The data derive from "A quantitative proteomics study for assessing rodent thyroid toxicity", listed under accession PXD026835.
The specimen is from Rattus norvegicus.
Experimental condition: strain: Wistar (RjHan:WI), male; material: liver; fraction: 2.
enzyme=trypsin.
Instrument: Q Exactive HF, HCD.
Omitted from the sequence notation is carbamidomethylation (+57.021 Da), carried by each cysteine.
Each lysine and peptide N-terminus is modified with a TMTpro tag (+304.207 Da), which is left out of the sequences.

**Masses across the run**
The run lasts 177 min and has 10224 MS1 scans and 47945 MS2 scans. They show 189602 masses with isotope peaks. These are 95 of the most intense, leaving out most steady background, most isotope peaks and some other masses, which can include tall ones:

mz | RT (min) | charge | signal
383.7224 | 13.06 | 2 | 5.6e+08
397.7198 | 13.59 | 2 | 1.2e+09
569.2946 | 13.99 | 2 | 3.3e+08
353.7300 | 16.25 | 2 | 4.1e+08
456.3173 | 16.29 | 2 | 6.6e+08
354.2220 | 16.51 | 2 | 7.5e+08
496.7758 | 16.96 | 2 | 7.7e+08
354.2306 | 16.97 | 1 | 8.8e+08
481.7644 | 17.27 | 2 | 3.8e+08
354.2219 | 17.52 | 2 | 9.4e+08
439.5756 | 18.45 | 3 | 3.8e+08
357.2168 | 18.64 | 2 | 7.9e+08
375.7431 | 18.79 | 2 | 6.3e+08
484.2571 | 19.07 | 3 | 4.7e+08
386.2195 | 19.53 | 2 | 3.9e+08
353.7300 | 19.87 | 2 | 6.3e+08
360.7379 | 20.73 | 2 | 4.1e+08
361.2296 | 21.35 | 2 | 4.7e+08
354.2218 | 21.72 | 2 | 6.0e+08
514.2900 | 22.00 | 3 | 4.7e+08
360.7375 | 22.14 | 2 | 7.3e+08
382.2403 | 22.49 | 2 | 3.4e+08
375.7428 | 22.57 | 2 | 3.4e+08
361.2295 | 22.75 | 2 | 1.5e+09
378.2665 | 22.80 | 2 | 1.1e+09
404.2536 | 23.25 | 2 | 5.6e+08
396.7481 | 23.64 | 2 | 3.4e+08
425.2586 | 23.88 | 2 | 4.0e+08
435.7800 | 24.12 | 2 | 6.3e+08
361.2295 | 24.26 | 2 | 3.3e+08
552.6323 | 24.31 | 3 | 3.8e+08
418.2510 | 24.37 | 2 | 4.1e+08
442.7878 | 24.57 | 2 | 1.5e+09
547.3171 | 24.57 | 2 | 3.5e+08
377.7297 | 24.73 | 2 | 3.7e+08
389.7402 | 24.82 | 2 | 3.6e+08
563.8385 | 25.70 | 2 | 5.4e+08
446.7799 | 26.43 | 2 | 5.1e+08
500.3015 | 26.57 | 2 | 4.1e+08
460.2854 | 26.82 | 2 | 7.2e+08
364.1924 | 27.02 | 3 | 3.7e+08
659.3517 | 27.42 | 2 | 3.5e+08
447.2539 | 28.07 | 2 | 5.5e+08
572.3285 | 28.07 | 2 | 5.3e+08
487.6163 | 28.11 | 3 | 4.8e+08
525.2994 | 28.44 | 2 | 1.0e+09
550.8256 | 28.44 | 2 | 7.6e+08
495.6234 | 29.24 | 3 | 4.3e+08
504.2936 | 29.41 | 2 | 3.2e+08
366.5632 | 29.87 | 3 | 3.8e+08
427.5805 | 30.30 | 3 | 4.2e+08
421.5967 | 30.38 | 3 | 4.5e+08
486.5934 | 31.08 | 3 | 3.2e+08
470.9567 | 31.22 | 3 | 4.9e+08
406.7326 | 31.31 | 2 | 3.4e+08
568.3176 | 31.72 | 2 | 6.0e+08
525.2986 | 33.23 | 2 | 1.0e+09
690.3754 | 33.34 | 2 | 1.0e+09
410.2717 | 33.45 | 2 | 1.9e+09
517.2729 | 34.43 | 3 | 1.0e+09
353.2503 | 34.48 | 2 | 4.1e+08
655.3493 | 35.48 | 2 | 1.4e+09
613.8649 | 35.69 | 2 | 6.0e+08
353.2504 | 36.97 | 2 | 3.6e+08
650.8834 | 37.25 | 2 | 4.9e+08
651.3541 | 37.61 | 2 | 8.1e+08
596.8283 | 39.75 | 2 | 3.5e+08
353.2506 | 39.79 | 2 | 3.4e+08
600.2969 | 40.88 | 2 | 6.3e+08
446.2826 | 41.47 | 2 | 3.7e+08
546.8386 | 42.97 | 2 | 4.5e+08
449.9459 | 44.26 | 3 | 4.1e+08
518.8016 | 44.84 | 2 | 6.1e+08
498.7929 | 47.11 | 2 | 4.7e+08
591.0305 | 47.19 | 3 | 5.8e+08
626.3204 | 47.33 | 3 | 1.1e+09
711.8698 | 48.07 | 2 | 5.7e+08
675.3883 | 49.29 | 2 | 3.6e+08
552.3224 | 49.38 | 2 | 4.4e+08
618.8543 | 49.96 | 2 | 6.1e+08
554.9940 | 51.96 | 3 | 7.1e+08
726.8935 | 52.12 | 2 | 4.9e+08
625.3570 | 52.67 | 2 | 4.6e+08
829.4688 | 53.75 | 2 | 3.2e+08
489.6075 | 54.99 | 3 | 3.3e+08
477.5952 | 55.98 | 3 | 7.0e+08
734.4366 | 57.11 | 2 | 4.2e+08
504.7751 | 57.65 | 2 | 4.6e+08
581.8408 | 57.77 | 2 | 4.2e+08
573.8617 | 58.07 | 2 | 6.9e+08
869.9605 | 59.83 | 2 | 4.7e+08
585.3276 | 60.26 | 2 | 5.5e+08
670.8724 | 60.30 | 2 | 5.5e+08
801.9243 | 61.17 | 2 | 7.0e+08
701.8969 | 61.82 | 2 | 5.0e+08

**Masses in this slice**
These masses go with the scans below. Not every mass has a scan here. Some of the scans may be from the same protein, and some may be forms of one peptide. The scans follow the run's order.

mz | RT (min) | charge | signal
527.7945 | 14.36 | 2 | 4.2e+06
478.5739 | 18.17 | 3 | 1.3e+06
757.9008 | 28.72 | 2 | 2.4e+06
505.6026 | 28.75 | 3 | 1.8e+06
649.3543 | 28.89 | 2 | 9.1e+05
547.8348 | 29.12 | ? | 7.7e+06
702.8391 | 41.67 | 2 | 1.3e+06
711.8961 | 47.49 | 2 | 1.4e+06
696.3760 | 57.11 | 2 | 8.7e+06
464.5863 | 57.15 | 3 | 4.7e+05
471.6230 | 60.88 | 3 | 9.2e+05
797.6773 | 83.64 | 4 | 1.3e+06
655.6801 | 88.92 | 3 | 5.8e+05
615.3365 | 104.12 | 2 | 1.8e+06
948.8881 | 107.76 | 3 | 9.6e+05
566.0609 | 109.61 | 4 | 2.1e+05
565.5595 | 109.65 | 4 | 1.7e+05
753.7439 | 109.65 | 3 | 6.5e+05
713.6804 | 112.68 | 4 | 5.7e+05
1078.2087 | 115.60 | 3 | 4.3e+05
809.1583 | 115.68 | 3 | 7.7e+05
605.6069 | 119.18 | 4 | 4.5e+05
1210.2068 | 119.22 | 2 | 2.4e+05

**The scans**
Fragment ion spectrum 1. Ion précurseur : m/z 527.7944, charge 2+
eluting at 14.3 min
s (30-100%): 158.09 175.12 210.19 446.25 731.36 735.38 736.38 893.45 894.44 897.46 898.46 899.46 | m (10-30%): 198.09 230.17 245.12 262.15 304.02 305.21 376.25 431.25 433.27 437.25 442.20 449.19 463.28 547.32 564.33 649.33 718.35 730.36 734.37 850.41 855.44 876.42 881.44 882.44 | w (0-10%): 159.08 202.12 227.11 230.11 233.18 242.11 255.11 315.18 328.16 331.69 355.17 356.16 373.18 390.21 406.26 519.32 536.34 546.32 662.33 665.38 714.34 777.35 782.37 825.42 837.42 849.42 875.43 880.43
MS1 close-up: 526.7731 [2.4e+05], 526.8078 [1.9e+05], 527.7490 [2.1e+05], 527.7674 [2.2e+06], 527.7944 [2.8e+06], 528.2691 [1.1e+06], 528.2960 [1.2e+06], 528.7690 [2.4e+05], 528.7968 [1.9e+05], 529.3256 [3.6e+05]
Top candidate: TGTTQSR
How sure: confident, 99%
From: PDZ and LIM domain protein 5 (Pdlim5, Q62920)
Explained peaks: {"y(1)-NH3+": 158.09, "y(1)+": 175.12, "y(2)-NH3+": 245.12, "y(2)+": 262.15, "cleaved tag": 305.21, "y(3)-NH3+": 373.18, "y(3)+": 390.21, "b(1)+": 406.26, "b(2)+": 463.28, "a(3)+": 536.34, "b(3)-H2O+": 546.32, "b(3)+": 564.33, "y(6)+": 649.33, "b(4)+": 665.38}

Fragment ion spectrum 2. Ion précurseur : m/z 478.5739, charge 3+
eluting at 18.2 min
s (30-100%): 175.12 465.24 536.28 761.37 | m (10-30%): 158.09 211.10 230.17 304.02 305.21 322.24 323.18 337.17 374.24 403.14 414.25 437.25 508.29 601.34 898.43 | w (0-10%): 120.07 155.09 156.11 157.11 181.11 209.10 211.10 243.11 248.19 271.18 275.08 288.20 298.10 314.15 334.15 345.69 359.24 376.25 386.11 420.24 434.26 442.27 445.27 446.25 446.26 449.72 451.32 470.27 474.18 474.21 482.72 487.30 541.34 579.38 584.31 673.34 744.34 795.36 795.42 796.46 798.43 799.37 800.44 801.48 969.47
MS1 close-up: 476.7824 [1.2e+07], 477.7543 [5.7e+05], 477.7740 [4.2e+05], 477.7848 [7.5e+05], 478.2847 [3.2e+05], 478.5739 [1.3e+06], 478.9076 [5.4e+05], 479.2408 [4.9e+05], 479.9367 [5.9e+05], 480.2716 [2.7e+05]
Top candidate: CAHCNQAIR
How sure: confident, 99%
From: PDZ and LIM domain protein 5 (Pdlim5, Q62920)
Explained peaks: {"y(1)-H2O+": 157.11, "y(1)-NH3+": 158.09, "y(1)+": 175.12, "internal-AH-CO": 181.11, "internal-AH": 209.10, "internal-NQ": 243.11, "y(2)-NH3+": 271.18, "internal-CN": 275.08, "y(2)+": 288.20, "internal-HC": 298.10, "cleaved tag": 305.21, "internal-NQA": 314.15, "b(3)++": 337.17, "y(3)+": 359.24, "internal-CNQ": 403.14, "a(1)+": 437.25, "y(7)++": 449.72, "b(1)+": 465.24, "y(4)-NH3+": 470.27, "internal-CNQA": 474.18, "b(5)++": 474.21, "y(4)+": 487.30, "a(2)+": 508.29, "b(2)+": 536.28, "y(5)-NH3+": 584.31, "y(5)+": 601.34, "b(3)+": 673.34, "y(6)-NH3+": 744.34, "y(6)+": 761.37, "y(7)+": 898.43, "y(8)+": 969.47}

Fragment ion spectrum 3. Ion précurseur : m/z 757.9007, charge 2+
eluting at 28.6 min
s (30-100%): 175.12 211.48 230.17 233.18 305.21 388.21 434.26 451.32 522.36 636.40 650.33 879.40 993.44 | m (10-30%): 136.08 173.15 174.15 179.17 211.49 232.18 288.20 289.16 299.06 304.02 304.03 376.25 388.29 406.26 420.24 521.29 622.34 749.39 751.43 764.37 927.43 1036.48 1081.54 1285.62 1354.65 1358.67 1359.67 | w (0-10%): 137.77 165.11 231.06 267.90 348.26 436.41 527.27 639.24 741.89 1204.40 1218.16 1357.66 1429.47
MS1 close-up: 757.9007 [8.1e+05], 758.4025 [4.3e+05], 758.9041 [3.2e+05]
Top candidate: ESENDNAK
How sure: confident, 99%
From: PDZ and LIM domain protein 5 (Pdlim5, Q62920)
Explained peaks: {"cleaved tag": 305.21, "a(1)+": 406.26, "b(1)+": 434.26, "y(1)+": 451.32, "b(2)+": 521.29, "y(2)+": 522.36, "a(3)+": 622.34, "y(3)+": 636.40, "b(3)+": 650.33, "precursor-NH3++": 749.39, "y(4)+": 751.43, "b(4)+": 764.37, "b(5)+": 879.40, "b(6)+": 993.44, "y(7)+": 1081.54}

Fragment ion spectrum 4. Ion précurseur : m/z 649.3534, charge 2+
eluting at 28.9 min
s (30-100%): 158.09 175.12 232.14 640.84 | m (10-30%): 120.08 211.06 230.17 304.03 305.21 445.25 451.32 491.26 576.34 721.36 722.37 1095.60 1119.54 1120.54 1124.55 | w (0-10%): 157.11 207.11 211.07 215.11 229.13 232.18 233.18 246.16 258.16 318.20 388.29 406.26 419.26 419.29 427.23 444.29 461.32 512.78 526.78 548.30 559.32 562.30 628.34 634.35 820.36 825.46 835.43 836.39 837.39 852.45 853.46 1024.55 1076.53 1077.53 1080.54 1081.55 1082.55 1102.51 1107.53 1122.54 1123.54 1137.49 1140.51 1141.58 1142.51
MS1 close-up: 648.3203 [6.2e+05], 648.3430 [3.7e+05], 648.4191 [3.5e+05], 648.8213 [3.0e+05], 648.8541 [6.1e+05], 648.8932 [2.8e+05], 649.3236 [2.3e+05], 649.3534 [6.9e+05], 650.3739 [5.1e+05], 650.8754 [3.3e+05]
Top candidate: RDYRNNR
How sure: tentative, 40%
Competing matches: RDFEQAAR isolated at M+1 [doubtful, 30%]
The fragments do not clearly separate these candidates.
From: Mitochondrial fission regulator (Q7TP73), if the peptide is right
Explained peaks for the leading candidate: {"y(1)-H2O+": 157.11, "y(1)-NH3+": 158.09, "y(1)+": 175.12, "cleaved tag": 305.21, "b(1)+": 461.32, "y(4)+": 559.32, "b(6)++": 562.30, "b(2)+": 576.34, "precursor-NH3++": 640.84, "y(5)+": 722.37, "y(6)-NH3+": 820.36, "y(6)+": 837.39}

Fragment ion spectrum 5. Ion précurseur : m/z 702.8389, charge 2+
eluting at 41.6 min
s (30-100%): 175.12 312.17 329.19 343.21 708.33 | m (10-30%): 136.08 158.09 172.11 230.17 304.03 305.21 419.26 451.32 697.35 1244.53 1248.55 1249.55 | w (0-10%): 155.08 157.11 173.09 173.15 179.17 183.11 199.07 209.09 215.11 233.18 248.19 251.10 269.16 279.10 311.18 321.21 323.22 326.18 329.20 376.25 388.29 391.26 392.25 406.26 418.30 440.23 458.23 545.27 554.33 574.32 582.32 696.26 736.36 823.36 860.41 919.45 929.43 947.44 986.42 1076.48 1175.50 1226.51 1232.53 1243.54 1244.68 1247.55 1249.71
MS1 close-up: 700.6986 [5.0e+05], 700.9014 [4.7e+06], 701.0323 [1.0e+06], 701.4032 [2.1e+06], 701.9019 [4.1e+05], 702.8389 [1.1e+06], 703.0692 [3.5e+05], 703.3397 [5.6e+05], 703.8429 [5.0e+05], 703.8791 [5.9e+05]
Top candidate: NYDYSEPGR
How sure: confident, 99%
From: Ubiquitin carboxyl-terminal hydrolase 15 (Usp15, Q9R085)
Explained peaks: {"immonium Y": 136.08, "internal-PG": 155.08, "y(1)-H2O+": 157.11, "y(1)-NH3+": 158.09, "y(1)+": 175.12, "y(2)-NH3+": 215.11, "internal-YS": 251.10, "internal-YD": 279.10, "cleaved tag": 305.21, "y(3)-H2O+": 311.18, "y(3)-NH3+": 312.17, "y(3)+": 329.19, "a(1)+": 391.26, "b(1)+": 419.26, "y(4)-H2O+": 440.23, "y(4)+": 458.23, "y(5)+": 545.27, "a(2)+": 554.33, "b(2)+": 582.32, "b(3)+": 697.35, "y(6)+": 708.33, "y(7)+": 823.36, "b(4)+": 860.41, "a(5)+": 919.45, "b(5)-H2O+": 929.43, "b(5)+": 947.44, "y(8)+": 986.42, "b(6)+": 1076.48}

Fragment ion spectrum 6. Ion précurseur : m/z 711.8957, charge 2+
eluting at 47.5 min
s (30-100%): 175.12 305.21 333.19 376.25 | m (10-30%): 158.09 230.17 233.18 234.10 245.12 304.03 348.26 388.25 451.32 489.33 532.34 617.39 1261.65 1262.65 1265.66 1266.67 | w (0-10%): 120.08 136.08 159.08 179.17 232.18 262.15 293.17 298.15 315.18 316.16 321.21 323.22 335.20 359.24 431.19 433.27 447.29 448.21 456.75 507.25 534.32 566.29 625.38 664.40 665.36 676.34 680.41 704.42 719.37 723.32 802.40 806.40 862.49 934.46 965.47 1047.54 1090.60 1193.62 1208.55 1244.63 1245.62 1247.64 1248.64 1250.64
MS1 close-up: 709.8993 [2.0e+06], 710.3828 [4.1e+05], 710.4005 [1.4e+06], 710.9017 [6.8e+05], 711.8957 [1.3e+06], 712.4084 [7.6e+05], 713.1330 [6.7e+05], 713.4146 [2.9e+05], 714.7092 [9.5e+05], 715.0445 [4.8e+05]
Top candidate: ALQSGTLDASR
How sure: confident, 99%
From: Metalloreductase STEAP4 (Steap4, Q4V8K1)
Explained peaks: {"y(1)-NH3+": 158.09, "internal-GT": 159.08, "y(1)+": 175.12, "y(2)-NH3+": 245.12, "y(2)+": 262.15, "cleaved tag": 305.21, "y(3)-H2O+": 315.18, "y(3)-NH3+": 316.16, "y(3)+": 333.19, "a(1)+": 348.26, "b(1)+": 376.25, "y(4)-NH3+": 431.19, "y(4)+": 448.21, "b(2)+": 489.33, "b(3)+": 617.39, "b(4)+": 704.42, "y(7)+": 719.37, "y(8)+": 806.40, "b(6)+": 862.49, "y(9)+": 934.46, "y(10)+": 1047.54, "b(8)+": 1090.60}

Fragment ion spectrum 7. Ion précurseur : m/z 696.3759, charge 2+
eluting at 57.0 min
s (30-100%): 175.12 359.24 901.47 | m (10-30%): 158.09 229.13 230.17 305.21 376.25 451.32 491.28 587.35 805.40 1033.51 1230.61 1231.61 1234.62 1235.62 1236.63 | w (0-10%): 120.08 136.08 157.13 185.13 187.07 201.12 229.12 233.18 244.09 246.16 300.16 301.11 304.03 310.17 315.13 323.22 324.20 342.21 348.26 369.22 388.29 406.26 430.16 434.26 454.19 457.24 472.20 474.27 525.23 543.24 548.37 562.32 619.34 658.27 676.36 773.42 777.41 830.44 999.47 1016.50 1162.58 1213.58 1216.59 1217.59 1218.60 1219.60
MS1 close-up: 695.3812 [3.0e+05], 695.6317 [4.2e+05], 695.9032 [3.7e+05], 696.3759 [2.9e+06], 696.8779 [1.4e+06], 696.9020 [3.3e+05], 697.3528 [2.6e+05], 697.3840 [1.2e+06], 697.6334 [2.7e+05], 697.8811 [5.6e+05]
Top candidate: ADAGGELDLAR
How sure: confident, 99%
From: Acyl-coenzyme A thioesterase 2, mitochondrial (Acot2, O55171)
Explained peaks: {"internal-LA-CO": 157.13, "y(1)-NH3+": 158.09, "y(1)+": 175.12, "internal-LA": 185.13, "internal-DA": 187.07, "internal-LD-CO": 201.12, "internal-LD": 229.12, "y(2)-NH3+": 229.13, "internal-DAG": 244.09, "y(2)+": 246.16, "internal-GEL": 300.16, "internal-DAGG": 301.11, "cleaved tag": 305.21, "internal-AGGE": 315.13, "y(3)-NH3+": 342.21, "a(1)+": 348.26, "y(3)+": 359.24, "b(1)+": 376.25, "y(4)-NH3+": 457.24, "y(4)+": 474.27, "b(2)+": 491.28, "b(3)+": 562.32, "y(5)+": 587.35, "b(4)+": 619.34, "b(5)+": 676.36, "y(7)+": 773.42, "a(6)+": 777.41, "b(6)+": 805.40, "y(8)+": 830.44, "y(9)+": 901.47, "y(10)-NH3+": 999.47, "y(10)+": 1016.50, "b(8)+": 1033.51}

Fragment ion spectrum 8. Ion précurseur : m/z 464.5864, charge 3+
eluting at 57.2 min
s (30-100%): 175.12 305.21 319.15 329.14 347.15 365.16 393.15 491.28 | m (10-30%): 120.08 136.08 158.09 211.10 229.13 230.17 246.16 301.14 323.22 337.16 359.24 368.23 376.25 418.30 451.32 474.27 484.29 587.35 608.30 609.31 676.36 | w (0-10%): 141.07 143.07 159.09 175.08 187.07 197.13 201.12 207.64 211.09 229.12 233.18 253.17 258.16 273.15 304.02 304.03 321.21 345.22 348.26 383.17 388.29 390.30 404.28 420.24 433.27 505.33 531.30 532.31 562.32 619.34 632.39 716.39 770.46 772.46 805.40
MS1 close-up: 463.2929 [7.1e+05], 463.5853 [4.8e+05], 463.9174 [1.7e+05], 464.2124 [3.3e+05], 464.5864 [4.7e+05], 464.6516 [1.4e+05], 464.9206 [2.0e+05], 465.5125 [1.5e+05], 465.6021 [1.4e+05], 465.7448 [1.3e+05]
Same neutral mass as scan 7, at another charge and at about the same time. Shared peaks include scan 7's b(4)+, b(5)+, b(6)+, y(1)+, y(2)+, y(3)+, y(4)+ and y(5)+.
Top candidate: ADAGGELDLAR
How sure: confident, 99%
From: Acyl-coenzyme A thioesterase 2, mitochondrial (Acot2, O55171)
Explained peaks: {"y(1)-NH3+": 158.09, "y(1)+": 175.12, "y(2)-NH3+": 229.13, "y(2)+": 246.16, "cleaved tag": 305.21, "a(1)+": 348.26, "y(3)+": 359.24, "b(1)+": 376.25, "y(4)+": 474.27, "b(2)+": 491.28, "b(3)+": 562.32, "y(5)+": 587.35, "b(4)+": 619.34, "b(5)+": 676.36, "y(6)+": 716.39, "b(6)+": 805.40}

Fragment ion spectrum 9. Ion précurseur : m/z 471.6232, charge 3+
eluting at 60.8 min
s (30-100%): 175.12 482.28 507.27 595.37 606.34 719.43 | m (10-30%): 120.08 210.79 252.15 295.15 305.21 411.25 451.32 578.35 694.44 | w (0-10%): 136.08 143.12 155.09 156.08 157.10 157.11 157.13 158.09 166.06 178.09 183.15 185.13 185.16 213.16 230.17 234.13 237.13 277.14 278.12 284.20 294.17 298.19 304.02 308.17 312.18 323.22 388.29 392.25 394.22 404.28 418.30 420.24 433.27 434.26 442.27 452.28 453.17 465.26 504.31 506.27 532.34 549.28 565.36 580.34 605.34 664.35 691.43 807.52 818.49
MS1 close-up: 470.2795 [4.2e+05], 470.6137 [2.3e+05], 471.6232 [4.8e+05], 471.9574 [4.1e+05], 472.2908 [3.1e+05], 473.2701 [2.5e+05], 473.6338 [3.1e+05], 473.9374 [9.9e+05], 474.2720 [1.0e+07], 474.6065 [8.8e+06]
Top candidate: SDVIVLAVHR
How sure: confident, 99%
From: Metalloreductase STEAP4 (Steap4, Q4V8K1)
Explained peaks: {"y(1)-H2O+": 157.11, "internal-LA-CO": 157.13, "y(1)-NH3+": 158.09, "y(1)+": 175.12, "internal-LA": 185.13, "internal-VI-CO": 185.16, "internal-VI": 213.16, "internal-VH": 237.13, "internal-VLA": 284.20, "y(2)-H2O+": 294.17, "y(2)-NH3+": 295.15, "y(5)++": 298.19, "cleaved tag": 305.21, "internal-AVH": 308.17, "y(2)+": 312.18, "b(1)+": 392.25, "y(3)-NH3+": 394.22, "y(3)+": 411.25, "y(4)-NH3+": 465.26, "y(4)+": 482.28, "b(2)+": 507.27, "a(3)+": 578.35, "y(5)+": 595.37, "b(3)+": 606.34, "a(4)+": 691.43, "y(6)+": 694.44, "b(4)+": 719.43, "y(7)+": 807.52, "b(5)+": 818.49}

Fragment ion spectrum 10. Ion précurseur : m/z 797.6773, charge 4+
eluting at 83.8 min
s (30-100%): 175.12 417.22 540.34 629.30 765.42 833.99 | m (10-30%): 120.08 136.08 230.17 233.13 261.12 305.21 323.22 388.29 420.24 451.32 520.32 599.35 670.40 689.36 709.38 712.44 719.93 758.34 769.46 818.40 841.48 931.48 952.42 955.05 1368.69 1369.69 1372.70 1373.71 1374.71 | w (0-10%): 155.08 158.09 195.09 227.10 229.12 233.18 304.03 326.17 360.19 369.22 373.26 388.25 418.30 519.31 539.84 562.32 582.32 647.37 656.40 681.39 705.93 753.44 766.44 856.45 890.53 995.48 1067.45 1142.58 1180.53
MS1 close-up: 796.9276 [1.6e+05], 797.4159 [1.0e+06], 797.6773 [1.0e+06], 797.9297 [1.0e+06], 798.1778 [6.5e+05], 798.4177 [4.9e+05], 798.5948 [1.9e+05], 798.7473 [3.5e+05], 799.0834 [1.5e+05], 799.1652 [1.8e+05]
Top candidate: DVQKPYVVELEVLDGHEPDGGQR
How sure: confident, 99%
From: Acyl-coenzyme A thioesterase 2, mitochondrial (Acot2, O55171)
Explained peaks: {"immonium Y": 136.08, "y(1)-NH3+": 158.09, "y(1)+": 175.12, "cleaved tag": 305.21, "internal-PYV": 360.19, "y(4)+": 417.22, "b(1)+": 420.24, "b(2)+": 519.31, "b(4)++": 540.34, "y(6)+": 629.30, "b(3)+": 647.37, "b(6)++": 670.40, "b(7)++": 719.93, "y(7)+": 758.34, "b(8)++": 769.46, "b(9)++": 833.99, "b(10)++": 890.53, "y(9)+": 952.42, "b(11)++": 955.05, "y(10)+": 1067.45, "y(11)+": 1180.53}
Probably mixed in: M[+15.9949]WDELPEVVR, 2+, precursor 797.42. Ions: y(3)+ 373.26, y(5)+ 599.35, y(6)+ 712.44, y(7)+ 841.48, b(5)+ 995.48, y(9)+ 1142.58

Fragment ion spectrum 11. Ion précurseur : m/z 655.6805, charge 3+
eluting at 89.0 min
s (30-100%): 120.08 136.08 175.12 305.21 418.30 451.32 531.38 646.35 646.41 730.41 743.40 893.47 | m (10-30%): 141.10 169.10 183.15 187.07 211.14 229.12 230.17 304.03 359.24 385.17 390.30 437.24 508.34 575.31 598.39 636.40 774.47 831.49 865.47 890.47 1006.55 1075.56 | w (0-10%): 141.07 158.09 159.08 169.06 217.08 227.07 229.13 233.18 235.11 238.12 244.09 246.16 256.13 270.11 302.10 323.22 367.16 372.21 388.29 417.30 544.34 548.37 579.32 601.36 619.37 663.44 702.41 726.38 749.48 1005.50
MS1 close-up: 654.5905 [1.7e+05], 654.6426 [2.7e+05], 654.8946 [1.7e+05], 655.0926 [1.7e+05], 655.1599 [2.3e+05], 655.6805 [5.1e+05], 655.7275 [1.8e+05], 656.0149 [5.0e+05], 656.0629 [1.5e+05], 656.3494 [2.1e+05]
Top candidate: ILDQGEDFPASELAR
How sure: confident, 99%
From: Endoplasmic reticulum resident protein 29 (Erp29, P52555)
Explained peaks: {"immonium F": 120.08, "internal-AS-H2O": 141.07, "internal-PA-CO": 141.10, "y(1)-NH3+": 158.09, "internal-AS": 159.08, "internal-GE-H2O": 169.06, "internal-PA": 169.10, "y(1)+": 175.12, "internal-GE": 187.07, "internal-SE": 217.08, "internal-LD": 229.12, "y(2)-NH3+": 229.13, "internal-PAS-H2O": 238.12, "internal-DQ": 244.09, "y(2)+": 246.16, "internal-PAS": 256.13, "internal-GED": 302.10, "cleaved tag": 305.21, "y(3)+": 359.24, "y(7)++": 372.21, "internal-PASE": 385.17, "a(1)+": 390.30, "b(1)+": 418.30, "b(2)+": 531.38, "y(5)+": 575.31, "y(6)+": 646.35, "b(3)+": 646.41, "y(7)-NH3+": 726.38, "y(7)+": 743.40, "b(4)+": 774.47, "b(5)+": 831.49, "y(8)+": 890.47, "y(9)+": 1005.50, "b(7)+": 1075.56}

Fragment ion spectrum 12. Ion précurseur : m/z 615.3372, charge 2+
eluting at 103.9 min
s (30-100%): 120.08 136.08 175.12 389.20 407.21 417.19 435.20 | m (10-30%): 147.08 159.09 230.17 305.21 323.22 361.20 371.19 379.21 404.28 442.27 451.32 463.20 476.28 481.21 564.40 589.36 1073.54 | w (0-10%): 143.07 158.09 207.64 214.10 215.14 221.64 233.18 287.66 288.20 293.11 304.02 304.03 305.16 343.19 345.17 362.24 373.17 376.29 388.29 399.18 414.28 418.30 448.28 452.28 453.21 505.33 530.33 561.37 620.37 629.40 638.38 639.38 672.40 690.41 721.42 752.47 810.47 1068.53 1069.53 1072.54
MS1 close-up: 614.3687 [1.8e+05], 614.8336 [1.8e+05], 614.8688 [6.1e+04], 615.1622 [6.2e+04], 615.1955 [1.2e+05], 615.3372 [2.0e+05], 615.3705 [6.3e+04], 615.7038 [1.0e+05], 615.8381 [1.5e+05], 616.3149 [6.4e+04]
Top candidate: unknown

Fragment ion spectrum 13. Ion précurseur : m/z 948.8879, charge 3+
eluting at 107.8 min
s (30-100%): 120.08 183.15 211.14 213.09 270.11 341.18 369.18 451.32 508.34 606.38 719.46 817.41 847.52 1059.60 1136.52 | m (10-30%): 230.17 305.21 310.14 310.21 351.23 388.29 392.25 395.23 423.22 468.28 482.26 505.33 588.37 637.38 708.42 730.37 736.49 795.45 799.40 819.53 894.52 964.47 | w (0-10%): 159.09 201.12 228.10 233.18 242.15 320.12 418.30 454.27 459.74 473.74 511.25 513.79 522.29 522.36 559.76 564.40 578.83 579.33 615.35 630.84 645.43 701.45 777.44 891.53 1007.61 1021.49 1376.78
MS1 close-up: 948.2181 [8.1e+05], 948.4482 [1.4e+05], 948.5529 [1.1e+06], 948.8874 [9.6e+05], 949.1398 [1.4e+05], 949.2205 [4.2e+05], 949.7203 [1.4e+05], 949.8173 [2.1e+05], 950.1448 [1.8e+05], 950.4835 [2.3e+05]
Top candidate: SLTLQPDPIVVPGDVIVSAEGK isolated at M+2
How sure: confident, 99%
From: Ganglioside GM2 activator (Gm2a, A0A8I6A5G9)
Explained peaks: {"internal-PGD": 270.11, "cleaved tag": 305.21, "internal-PDP": 310.14, "internal-PIV": 310.21, "internal-VPGD": 369.18, "b(1)+": 392.25, "internal-PDPI": 423.22, "y(1)+": 451.32, "internal-PGDVI": 482.26, "b(2)+": 505.33, "y(2)+": 508.34, "internal-PDPIV": 522.29, "b(3)-H2O+": 588.37, "b(3)+": 606.38, "y(3)+": 637.38, "b(4)-H2O+": 701.45, "y(4)+": 708.42, "b(4)+": 719.46, "y(5)-H2O+": 777.44, "y(5)+": 795.45, "a(5)+": 819.53, "b(5)+": 847.52, "y(6)+": 894.52, "y(7)+": 1007.61, "b(7)+": 1059.60}

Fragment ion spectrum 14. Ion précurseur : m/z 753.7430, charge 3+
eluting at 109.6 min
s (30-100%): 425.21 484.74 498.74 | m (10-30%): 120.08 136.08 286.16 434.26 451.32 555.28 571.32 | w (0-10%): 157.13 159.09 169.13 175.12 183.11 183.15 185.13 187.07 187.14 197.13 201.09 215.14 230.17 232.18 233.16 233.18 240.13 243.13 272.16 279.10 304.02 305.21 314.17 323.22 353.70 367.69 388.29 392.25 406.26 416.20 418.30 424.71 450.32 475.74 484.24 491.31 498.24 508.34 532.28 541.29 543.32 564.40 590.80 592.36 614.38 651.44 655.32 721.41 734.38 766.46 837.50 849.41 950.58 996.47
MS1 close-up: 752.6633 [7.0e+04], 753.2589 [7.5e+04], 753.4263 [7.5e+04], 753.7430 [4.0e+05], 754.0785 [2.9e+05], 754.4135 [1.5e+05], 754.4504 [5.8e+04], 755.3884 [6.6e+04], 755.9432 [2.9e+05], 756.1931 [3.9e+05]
Top candidate: EHYDFLAELADSLK
How sure: confident, 99%
From: Metalloreductase STEAP4 (Steap4, Q4V8K1)
Explained peaks: {"immonium F": 120.08, "immonium Y": 136.08, "internal-LA-CO": 157.13, "internal-LA": 185.13, "internal-AD": 187.07, "internal-AE": 201.09, "internal-EL-CO": 215.14, "internal-EL": 243.13, "internal-YD": 279.10, "b(2)++": 286.16, "cleaved tag": 305.21, "internal-LAE": 314.17, "b(3)++": 367.69, "a(1)+": 406.26, "b(4)-H2O++": 416.20, "b(4)++": 425.21, "b(1)+": 434.26, "y(1)+": 451.32, "b(5)++": 498.74, "a(2)+": 543.32, "b(6)++": 555.28, "y(2)+": 564.40, "b(2)+": 571.32, "b(7)++": 590.80, "y(3)+": 651.44, "b(8)++": 655.32, "b(3)+": 734.38, "y(4)+": 766.46, "y(5)+": 837.50, "b(4)+": 849.41, "y(6)+": 950.58, "b(5)+": 996.47}

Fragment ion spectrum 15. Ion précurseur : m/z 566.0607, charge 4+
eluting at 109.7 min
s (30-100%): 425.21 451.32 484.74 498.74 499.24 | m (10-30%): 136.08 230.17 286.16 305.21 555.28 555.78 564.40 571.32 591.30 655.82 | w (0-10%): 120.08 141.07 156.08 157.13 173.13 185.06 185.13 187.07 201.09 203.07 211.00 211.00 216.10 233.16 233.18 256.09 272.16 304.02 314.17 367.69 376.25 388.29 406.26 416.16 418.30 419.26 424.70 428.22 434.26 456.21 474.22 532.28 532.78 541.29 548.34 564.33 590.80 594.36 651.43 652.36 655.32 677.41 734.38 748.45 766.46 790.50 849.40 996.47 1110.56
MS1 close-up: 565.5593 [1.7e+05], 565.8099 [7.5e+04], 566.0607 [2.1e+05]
Top candidate: EHYDFLAELADSLK isolated at M+2
How sure: confident, 99%
From: Metalloreductase STEAP4 (Steap4, Q4V8K1)
Explained peaks: {"immonium F": 120.08, "immonium Y": 136.08, "internal-LA-CO": 157.13, "internal-DS-H2O": 185.06, "internal-LA": 185.13, "internal-AD": 187.07, "internal-AE": 201.09, "internal-DS": 203.07, "b(2)++": 286.16, "cleaved tag": 305.21, "internal-LAE": 314.17, "b(3)++": 367.69, "a(1)+": 406.26, "internal-HYD": 416.16, "y(5)++": 419.26, "b(4)++": 425.21, "b(1)+": 434.26, "y(1)+": 451.32, "b(5)++": 498.74, "b(5)++ M+1": 499.24, "b(6)++": 555.28, "b(6)++ M+1": 555.78, "y(2)+": 564.40, "b(2)+": 571.32, "b(7)++": 590.80, "b(7)++ M+1": 591.30, "y(3)+": 651.43, "b(8)++": 655.32, "b(8)++ M+1": 655.82, "b(3)+": 734.38, "y(4)-H2O+": 748.45, "y(4)+": 766.46, "b(4)+": 849.40, "b(5)+": 996.47}

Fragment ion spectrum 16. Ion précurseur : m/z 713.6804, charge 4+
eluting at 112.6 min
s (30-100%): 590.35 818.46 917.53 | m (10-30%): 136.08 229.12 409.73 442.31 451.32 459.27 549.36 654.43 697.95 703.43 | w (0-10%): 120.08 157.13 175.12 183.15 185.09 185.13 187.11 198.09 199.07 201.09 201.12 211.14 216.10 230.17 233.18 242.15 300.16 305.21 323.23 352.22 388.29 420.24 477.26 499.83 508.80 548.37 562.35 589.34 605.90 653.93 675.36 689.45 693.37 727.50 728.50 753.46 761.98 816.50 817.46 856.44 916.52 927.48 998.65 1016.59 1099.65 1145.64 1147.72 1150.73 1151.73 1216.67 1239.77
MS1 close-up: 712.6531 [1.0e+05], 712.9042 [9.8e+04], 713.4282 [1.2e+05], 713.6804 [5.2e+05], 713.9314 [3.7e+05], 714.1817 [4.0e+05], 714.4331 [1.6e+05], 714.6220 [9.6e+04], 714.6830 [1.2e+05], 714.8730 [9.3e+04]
Top candidate: DGLLDVVEALQSPLVDKK
How sure: confident, 99%
From: Acyl-coenzyme A thioesterase 2, mitochondrial (Acot2, O55171)
Explained peaks: {"internal-AL-CO": 157.13, "internal-PL-CO": 183.15, "internal-SP": 185.09, "internal-AL": 185.13, "internal-QS-H2O": 198.09, "internal-EA": 201.09, "internal-LD-CO": 201.12, "internal-PL": 211.14, "internal-QS": 216.10, "internal-LD": 229.12, "internal-LQ": 242.15, "internal-VEA": 300.16, "cleaved tag": 305.21, "b(1)+": 420.24, "y(2)++": 442.31, "y(1)+": 451.32, "b(2)+": 477.26, "y(3)++": 499.83, "y(4)++": 549.36, "a(3)+": 562.35, "b(3)+": 590.35, "y(5)++": 605.90, "y(6)++": 654.43, "y(7)++": 697.95, "b(4)+": 703.43, "y(8)-NH3++": 753.46, "y(8)++": 761.98, "b(5)+": 818.46, "b(6)+": 917.53, "y(3)+": 998.65, "b(7)+": 1016.59, "b(8)+": 1145.64, "b(9)+": 1216.67}

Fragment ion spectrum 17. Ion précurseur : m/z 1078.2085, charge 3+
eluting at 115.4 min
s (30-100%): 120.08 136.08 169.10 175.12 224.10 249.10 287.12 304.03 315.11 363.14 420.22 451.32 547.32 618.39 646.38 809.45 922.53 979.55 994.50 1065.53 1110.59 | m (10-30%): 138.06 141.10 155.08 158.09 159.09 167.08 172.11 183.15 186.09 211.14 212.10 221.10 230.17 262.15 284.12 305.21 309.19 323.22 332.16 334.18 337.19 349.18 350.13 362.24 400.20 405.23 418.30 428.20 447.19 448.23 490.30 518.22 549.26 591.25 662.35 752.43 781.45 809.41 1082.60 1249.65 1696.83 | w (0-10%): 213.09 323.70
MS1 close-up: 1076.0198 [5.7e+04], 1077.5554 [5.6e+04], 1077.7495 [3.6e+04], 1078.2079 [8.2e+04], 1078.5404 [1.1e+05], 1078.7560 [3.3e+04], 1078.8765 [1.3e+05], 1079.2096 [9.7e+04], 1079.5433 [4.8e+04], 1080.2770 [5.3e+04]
Top candidate: GQGVYLGMPGCLPAYDALAGQFIEASSR
How sure: confident, 99%
From: Endoplasmic reticulum resident protein 29 (Erp29, P52555)
Explained peaks: {"immonium F": 120.08, "immonium Y": 136.08, "internal-PA-CO": 141.10, "internal-PG": 155.08, "y(1)-NH3+": 158.09, "internal-PA": 169.10, "y(1)+": 175.12, "internal-LP-CO": 183.15, "internal-QG": 186.09, "internal-LP": 211.14, "y(2)+": 262.15, "cleaved tag": 305.21, "internal-PGC": 315.11, "y(3)-NH3+": 332.16, "internal-YLG": 334.18, "y(3)+": 349.18, "internal-AYD": 350.13, "b(1)+": 362.24, "y(4)+": 420.22, "internal-PGCL": 428.20, "internal-PAYD": 447.19, "b(2)+": 490.30, "internal-PAYDA": 518.22, "b(3)+": 547.32, "y(5)+": 549.26, "a(4)+": 618.39, "b(4)+": 646.38, "y(6)+": 662.35, "a(5)+": 781.45, "y(7)+": 809.41, "b(5)+": 809.45, "b(6)+": 922.53, "b(7)+": 979.55, "y(9)+": 994.50, "y(10)+": 1065.53, "a(8)+": 1082.60, "b(8)+": 1110.59, "y(12)+": 1249.65}

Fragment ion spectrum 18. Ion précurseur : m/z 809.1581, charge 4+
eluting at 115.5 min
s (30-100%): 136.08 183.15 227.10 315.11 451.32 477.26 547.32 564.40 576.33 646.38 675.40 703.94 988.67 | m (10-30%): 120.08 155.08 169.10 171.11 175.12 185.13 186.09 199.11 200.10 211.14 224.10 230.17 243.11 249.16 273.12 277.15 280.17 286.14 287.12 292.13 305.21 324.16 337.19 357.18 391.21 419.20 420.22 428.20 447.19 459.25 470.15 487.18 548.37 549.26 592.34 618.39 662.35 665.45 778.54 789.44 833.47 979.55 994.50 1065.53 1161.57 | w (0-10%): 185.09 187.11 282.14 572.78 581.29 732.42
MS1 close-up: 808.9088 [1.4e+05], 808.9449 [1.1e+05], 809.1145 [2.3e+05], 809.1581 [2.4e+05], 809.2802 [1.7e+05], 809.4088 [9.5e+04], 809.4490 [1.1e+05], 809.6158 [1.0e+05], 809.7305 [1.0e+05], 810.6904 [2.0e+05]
Top candidate: GQGVYLGMPGCLPAYDALAGQFIEASSR isolated at M+1
How sure: fairly confident, 90%
From: Endoplasmic reticulum resident protein 29 (Erp29, P52555)
Explained peaks: {"immonium F": 120.08, "immonium Y": 136.08, "y(1)+": 175.12, "cleaved tag": 305.21, "internal-PGC": 315.11, "y(4)+": 420.22, "internal-PGCL": 428.20, "internal-PAYD": 447.19, "b(3)+": 547.32, "y(5)+": 549.26, "a(4)+": 618.39, "b(4)+": 646.38, "y(6)+": 662.35, "b(7)+": 979.55, "y(9)+": 994.50, "y(10)+": 1065.53}

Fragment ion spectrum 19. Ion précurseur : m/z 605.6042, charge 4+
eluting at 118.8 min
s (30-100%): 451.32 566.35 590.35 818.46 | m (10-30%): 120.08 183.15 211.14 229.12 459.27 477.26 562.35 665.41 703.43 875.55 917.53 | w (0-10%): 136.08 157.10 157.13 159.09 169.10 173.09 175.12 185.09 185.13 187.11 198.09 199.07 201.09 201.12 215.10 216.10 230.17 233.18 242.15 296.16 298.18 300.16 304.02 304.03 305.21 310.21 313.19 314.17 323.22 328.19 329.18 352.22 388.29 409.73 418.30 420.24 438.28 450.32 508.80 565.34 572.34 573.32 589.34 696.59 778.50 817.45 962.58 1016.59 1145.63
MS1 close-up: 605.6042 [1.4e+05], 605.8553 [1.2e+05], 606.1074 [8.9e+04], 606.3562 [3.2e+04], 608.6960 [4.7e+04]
Compared with scan 16, the neutral mass is about 432.30 Da lighter. Shared peaks include that scan's b(2)+, b(3)+, b(4)+, b(5)+, b(6)+, b(7)+, b(8)+ and y(1)+. Shifted by that mass, divided by the ion's charge: that scan's y(3)+ to 566.35 (y(2)+ here), y(6)++ to 438.28 (y(5)++ here).
Top candidate: DGLLDVVEALQSPLVDK
How sure: confident, 99%
From: Acyl-coenzyme A thioesterase 2, mitochondrial (Acot2, O55171)
Explained peaks: {"internal-SP-CO": 157.10, "internal-AL-CO": 157.13, "internal-EA-CO": 173.09, "internal-PL-CO": 183.15, "internal-SP": 185.09, "internal-AL": 185.13, "internal-DV-CO": 187.11, "internal-QS-H2O": 198.09, "internal-EA": 201.09, "internal-LD-CO": 201.12, "internal-PL": 211.14, "internal-DV": 215.10, "internal-QS": 216.10, "internal-LD": 229.12, "internal-LQ": 242.15, "internal-SPL": 298.18, "internal-VEA": 300.16, "cleaved tag": 305.21, "internal-PLV": 310.21, "internal-ALQ": 313.19, "internal-DVV": 314.17, "internal-LDV": 328.19, "internal-LQS": 329.18, "b(1)+": 420.24, "y(5)++": 438.28, "y(1)+": 451.32, "b(2)+": 477.26, "a(3)+": 562.35, "y(2)+": 566.35, "b(3)-H2O+": 572.34, "b(3)+": 590.35, "y(3)+": 665.41, "b(4)+": 703.43, "y(4)+": 778.50, "b(5)+": 818.46, "y(5)+": 875.55, "b(6)+": 917.53, "y(6)+": 962.58, "b(7)+": 1016.59, "b(8)+": 1145.63}

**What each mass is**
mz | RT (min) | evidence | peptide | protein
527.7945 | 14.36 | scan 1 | TGTTQSR | Pdlim5
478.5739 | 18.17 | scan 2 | CAHCNQAIR | Pdlim5
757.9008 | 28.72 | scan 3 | ESENDNAK | Pdlim5
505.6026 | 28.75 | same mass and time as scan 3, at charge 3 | ESENDNAK | Pdlim5
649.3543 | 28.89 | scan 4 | RDYRNNR (only a guess) | Mitochondrial fission regulator (Q7TP73), if the peptide is right
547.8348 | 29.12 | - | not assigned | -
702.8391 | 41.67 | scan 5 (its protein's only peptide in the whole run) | NYDYSEPGR | Usp15 (rests on one peptide)
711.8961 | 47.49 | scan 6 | ALQSGTLDASR | Steap4
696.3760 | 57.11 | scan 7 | ADAGGELDLAR | Acot2
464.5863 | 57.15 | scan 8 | ADAGGELDLAR | Acot2
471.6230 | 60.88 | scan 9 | SDVIVLAVHR | Steap4
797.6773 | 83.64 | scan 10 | DVQKPYVVELEVLDGHEPDGGQR | Acot2
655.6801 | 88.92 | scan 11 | ILDQGEDFPASELAR | Erp29
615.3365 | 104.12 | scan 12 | not assigned | -
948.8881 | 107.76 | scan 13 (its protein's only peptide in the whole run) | SLTLQPDPIVVPGDVIVSAEGK isolated at M+2 | Gm2a (rests on one peptide)
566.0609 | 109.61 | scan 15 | EHYDFLAELADSLK isolated at M+2 | Steap4
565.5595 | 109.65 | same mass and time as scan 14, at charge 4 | EHYDFLAELADSLK | Steap4
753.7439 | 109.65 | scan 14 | EHYDFLAELADSLK | Steap4
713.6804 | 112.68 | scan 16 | DGLLDVVEALQSPLVDKK | Acot2
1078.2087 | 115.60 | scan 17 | GQGVYLGMPGCLPAYDALAGQFIEASSR | Erp29
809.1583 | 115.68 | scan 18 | GQGVYLGMPGCLPAYDALAGQFIEASSR isolated at M+1 | Erp29
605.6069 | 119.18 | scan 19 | DGLLDVVEALQSPLVDK | Acot2
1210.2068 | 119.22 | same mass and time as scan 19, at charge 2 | DGLLDVVEALQSPLVDK | Acot2

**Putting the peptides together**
- Scans 1, 2 and 3: 3 peptides of PDZ and LIM domain protein 5 (Pdlim5, Q62920). These scans cover residues 275-281, 297-304 and 415-423 of its 591 residues.
- Scans 6, 9, 14 and 15: 3 peptides of Metalloreductase STEAP4 (Steap4, Q4V8K1). These scans cover residues 74-97 and 141-151 of its 470 residues.
- Scans 7, 8, 10, 16 and 19: 4 peptides of Acyl-coenzyme A thioesterase 2, mitochondrial (Acot2, O55171). These scans cover residues 95-105, 138-160 and 328-345 of its 453 residues.
- Scans 11, 17 and 18: 2 peptides of Endoplasmic reticulum resident protein 29 (Erp29, P52555). These scans cover residues 147-174 and 209-223 of its 260 residues.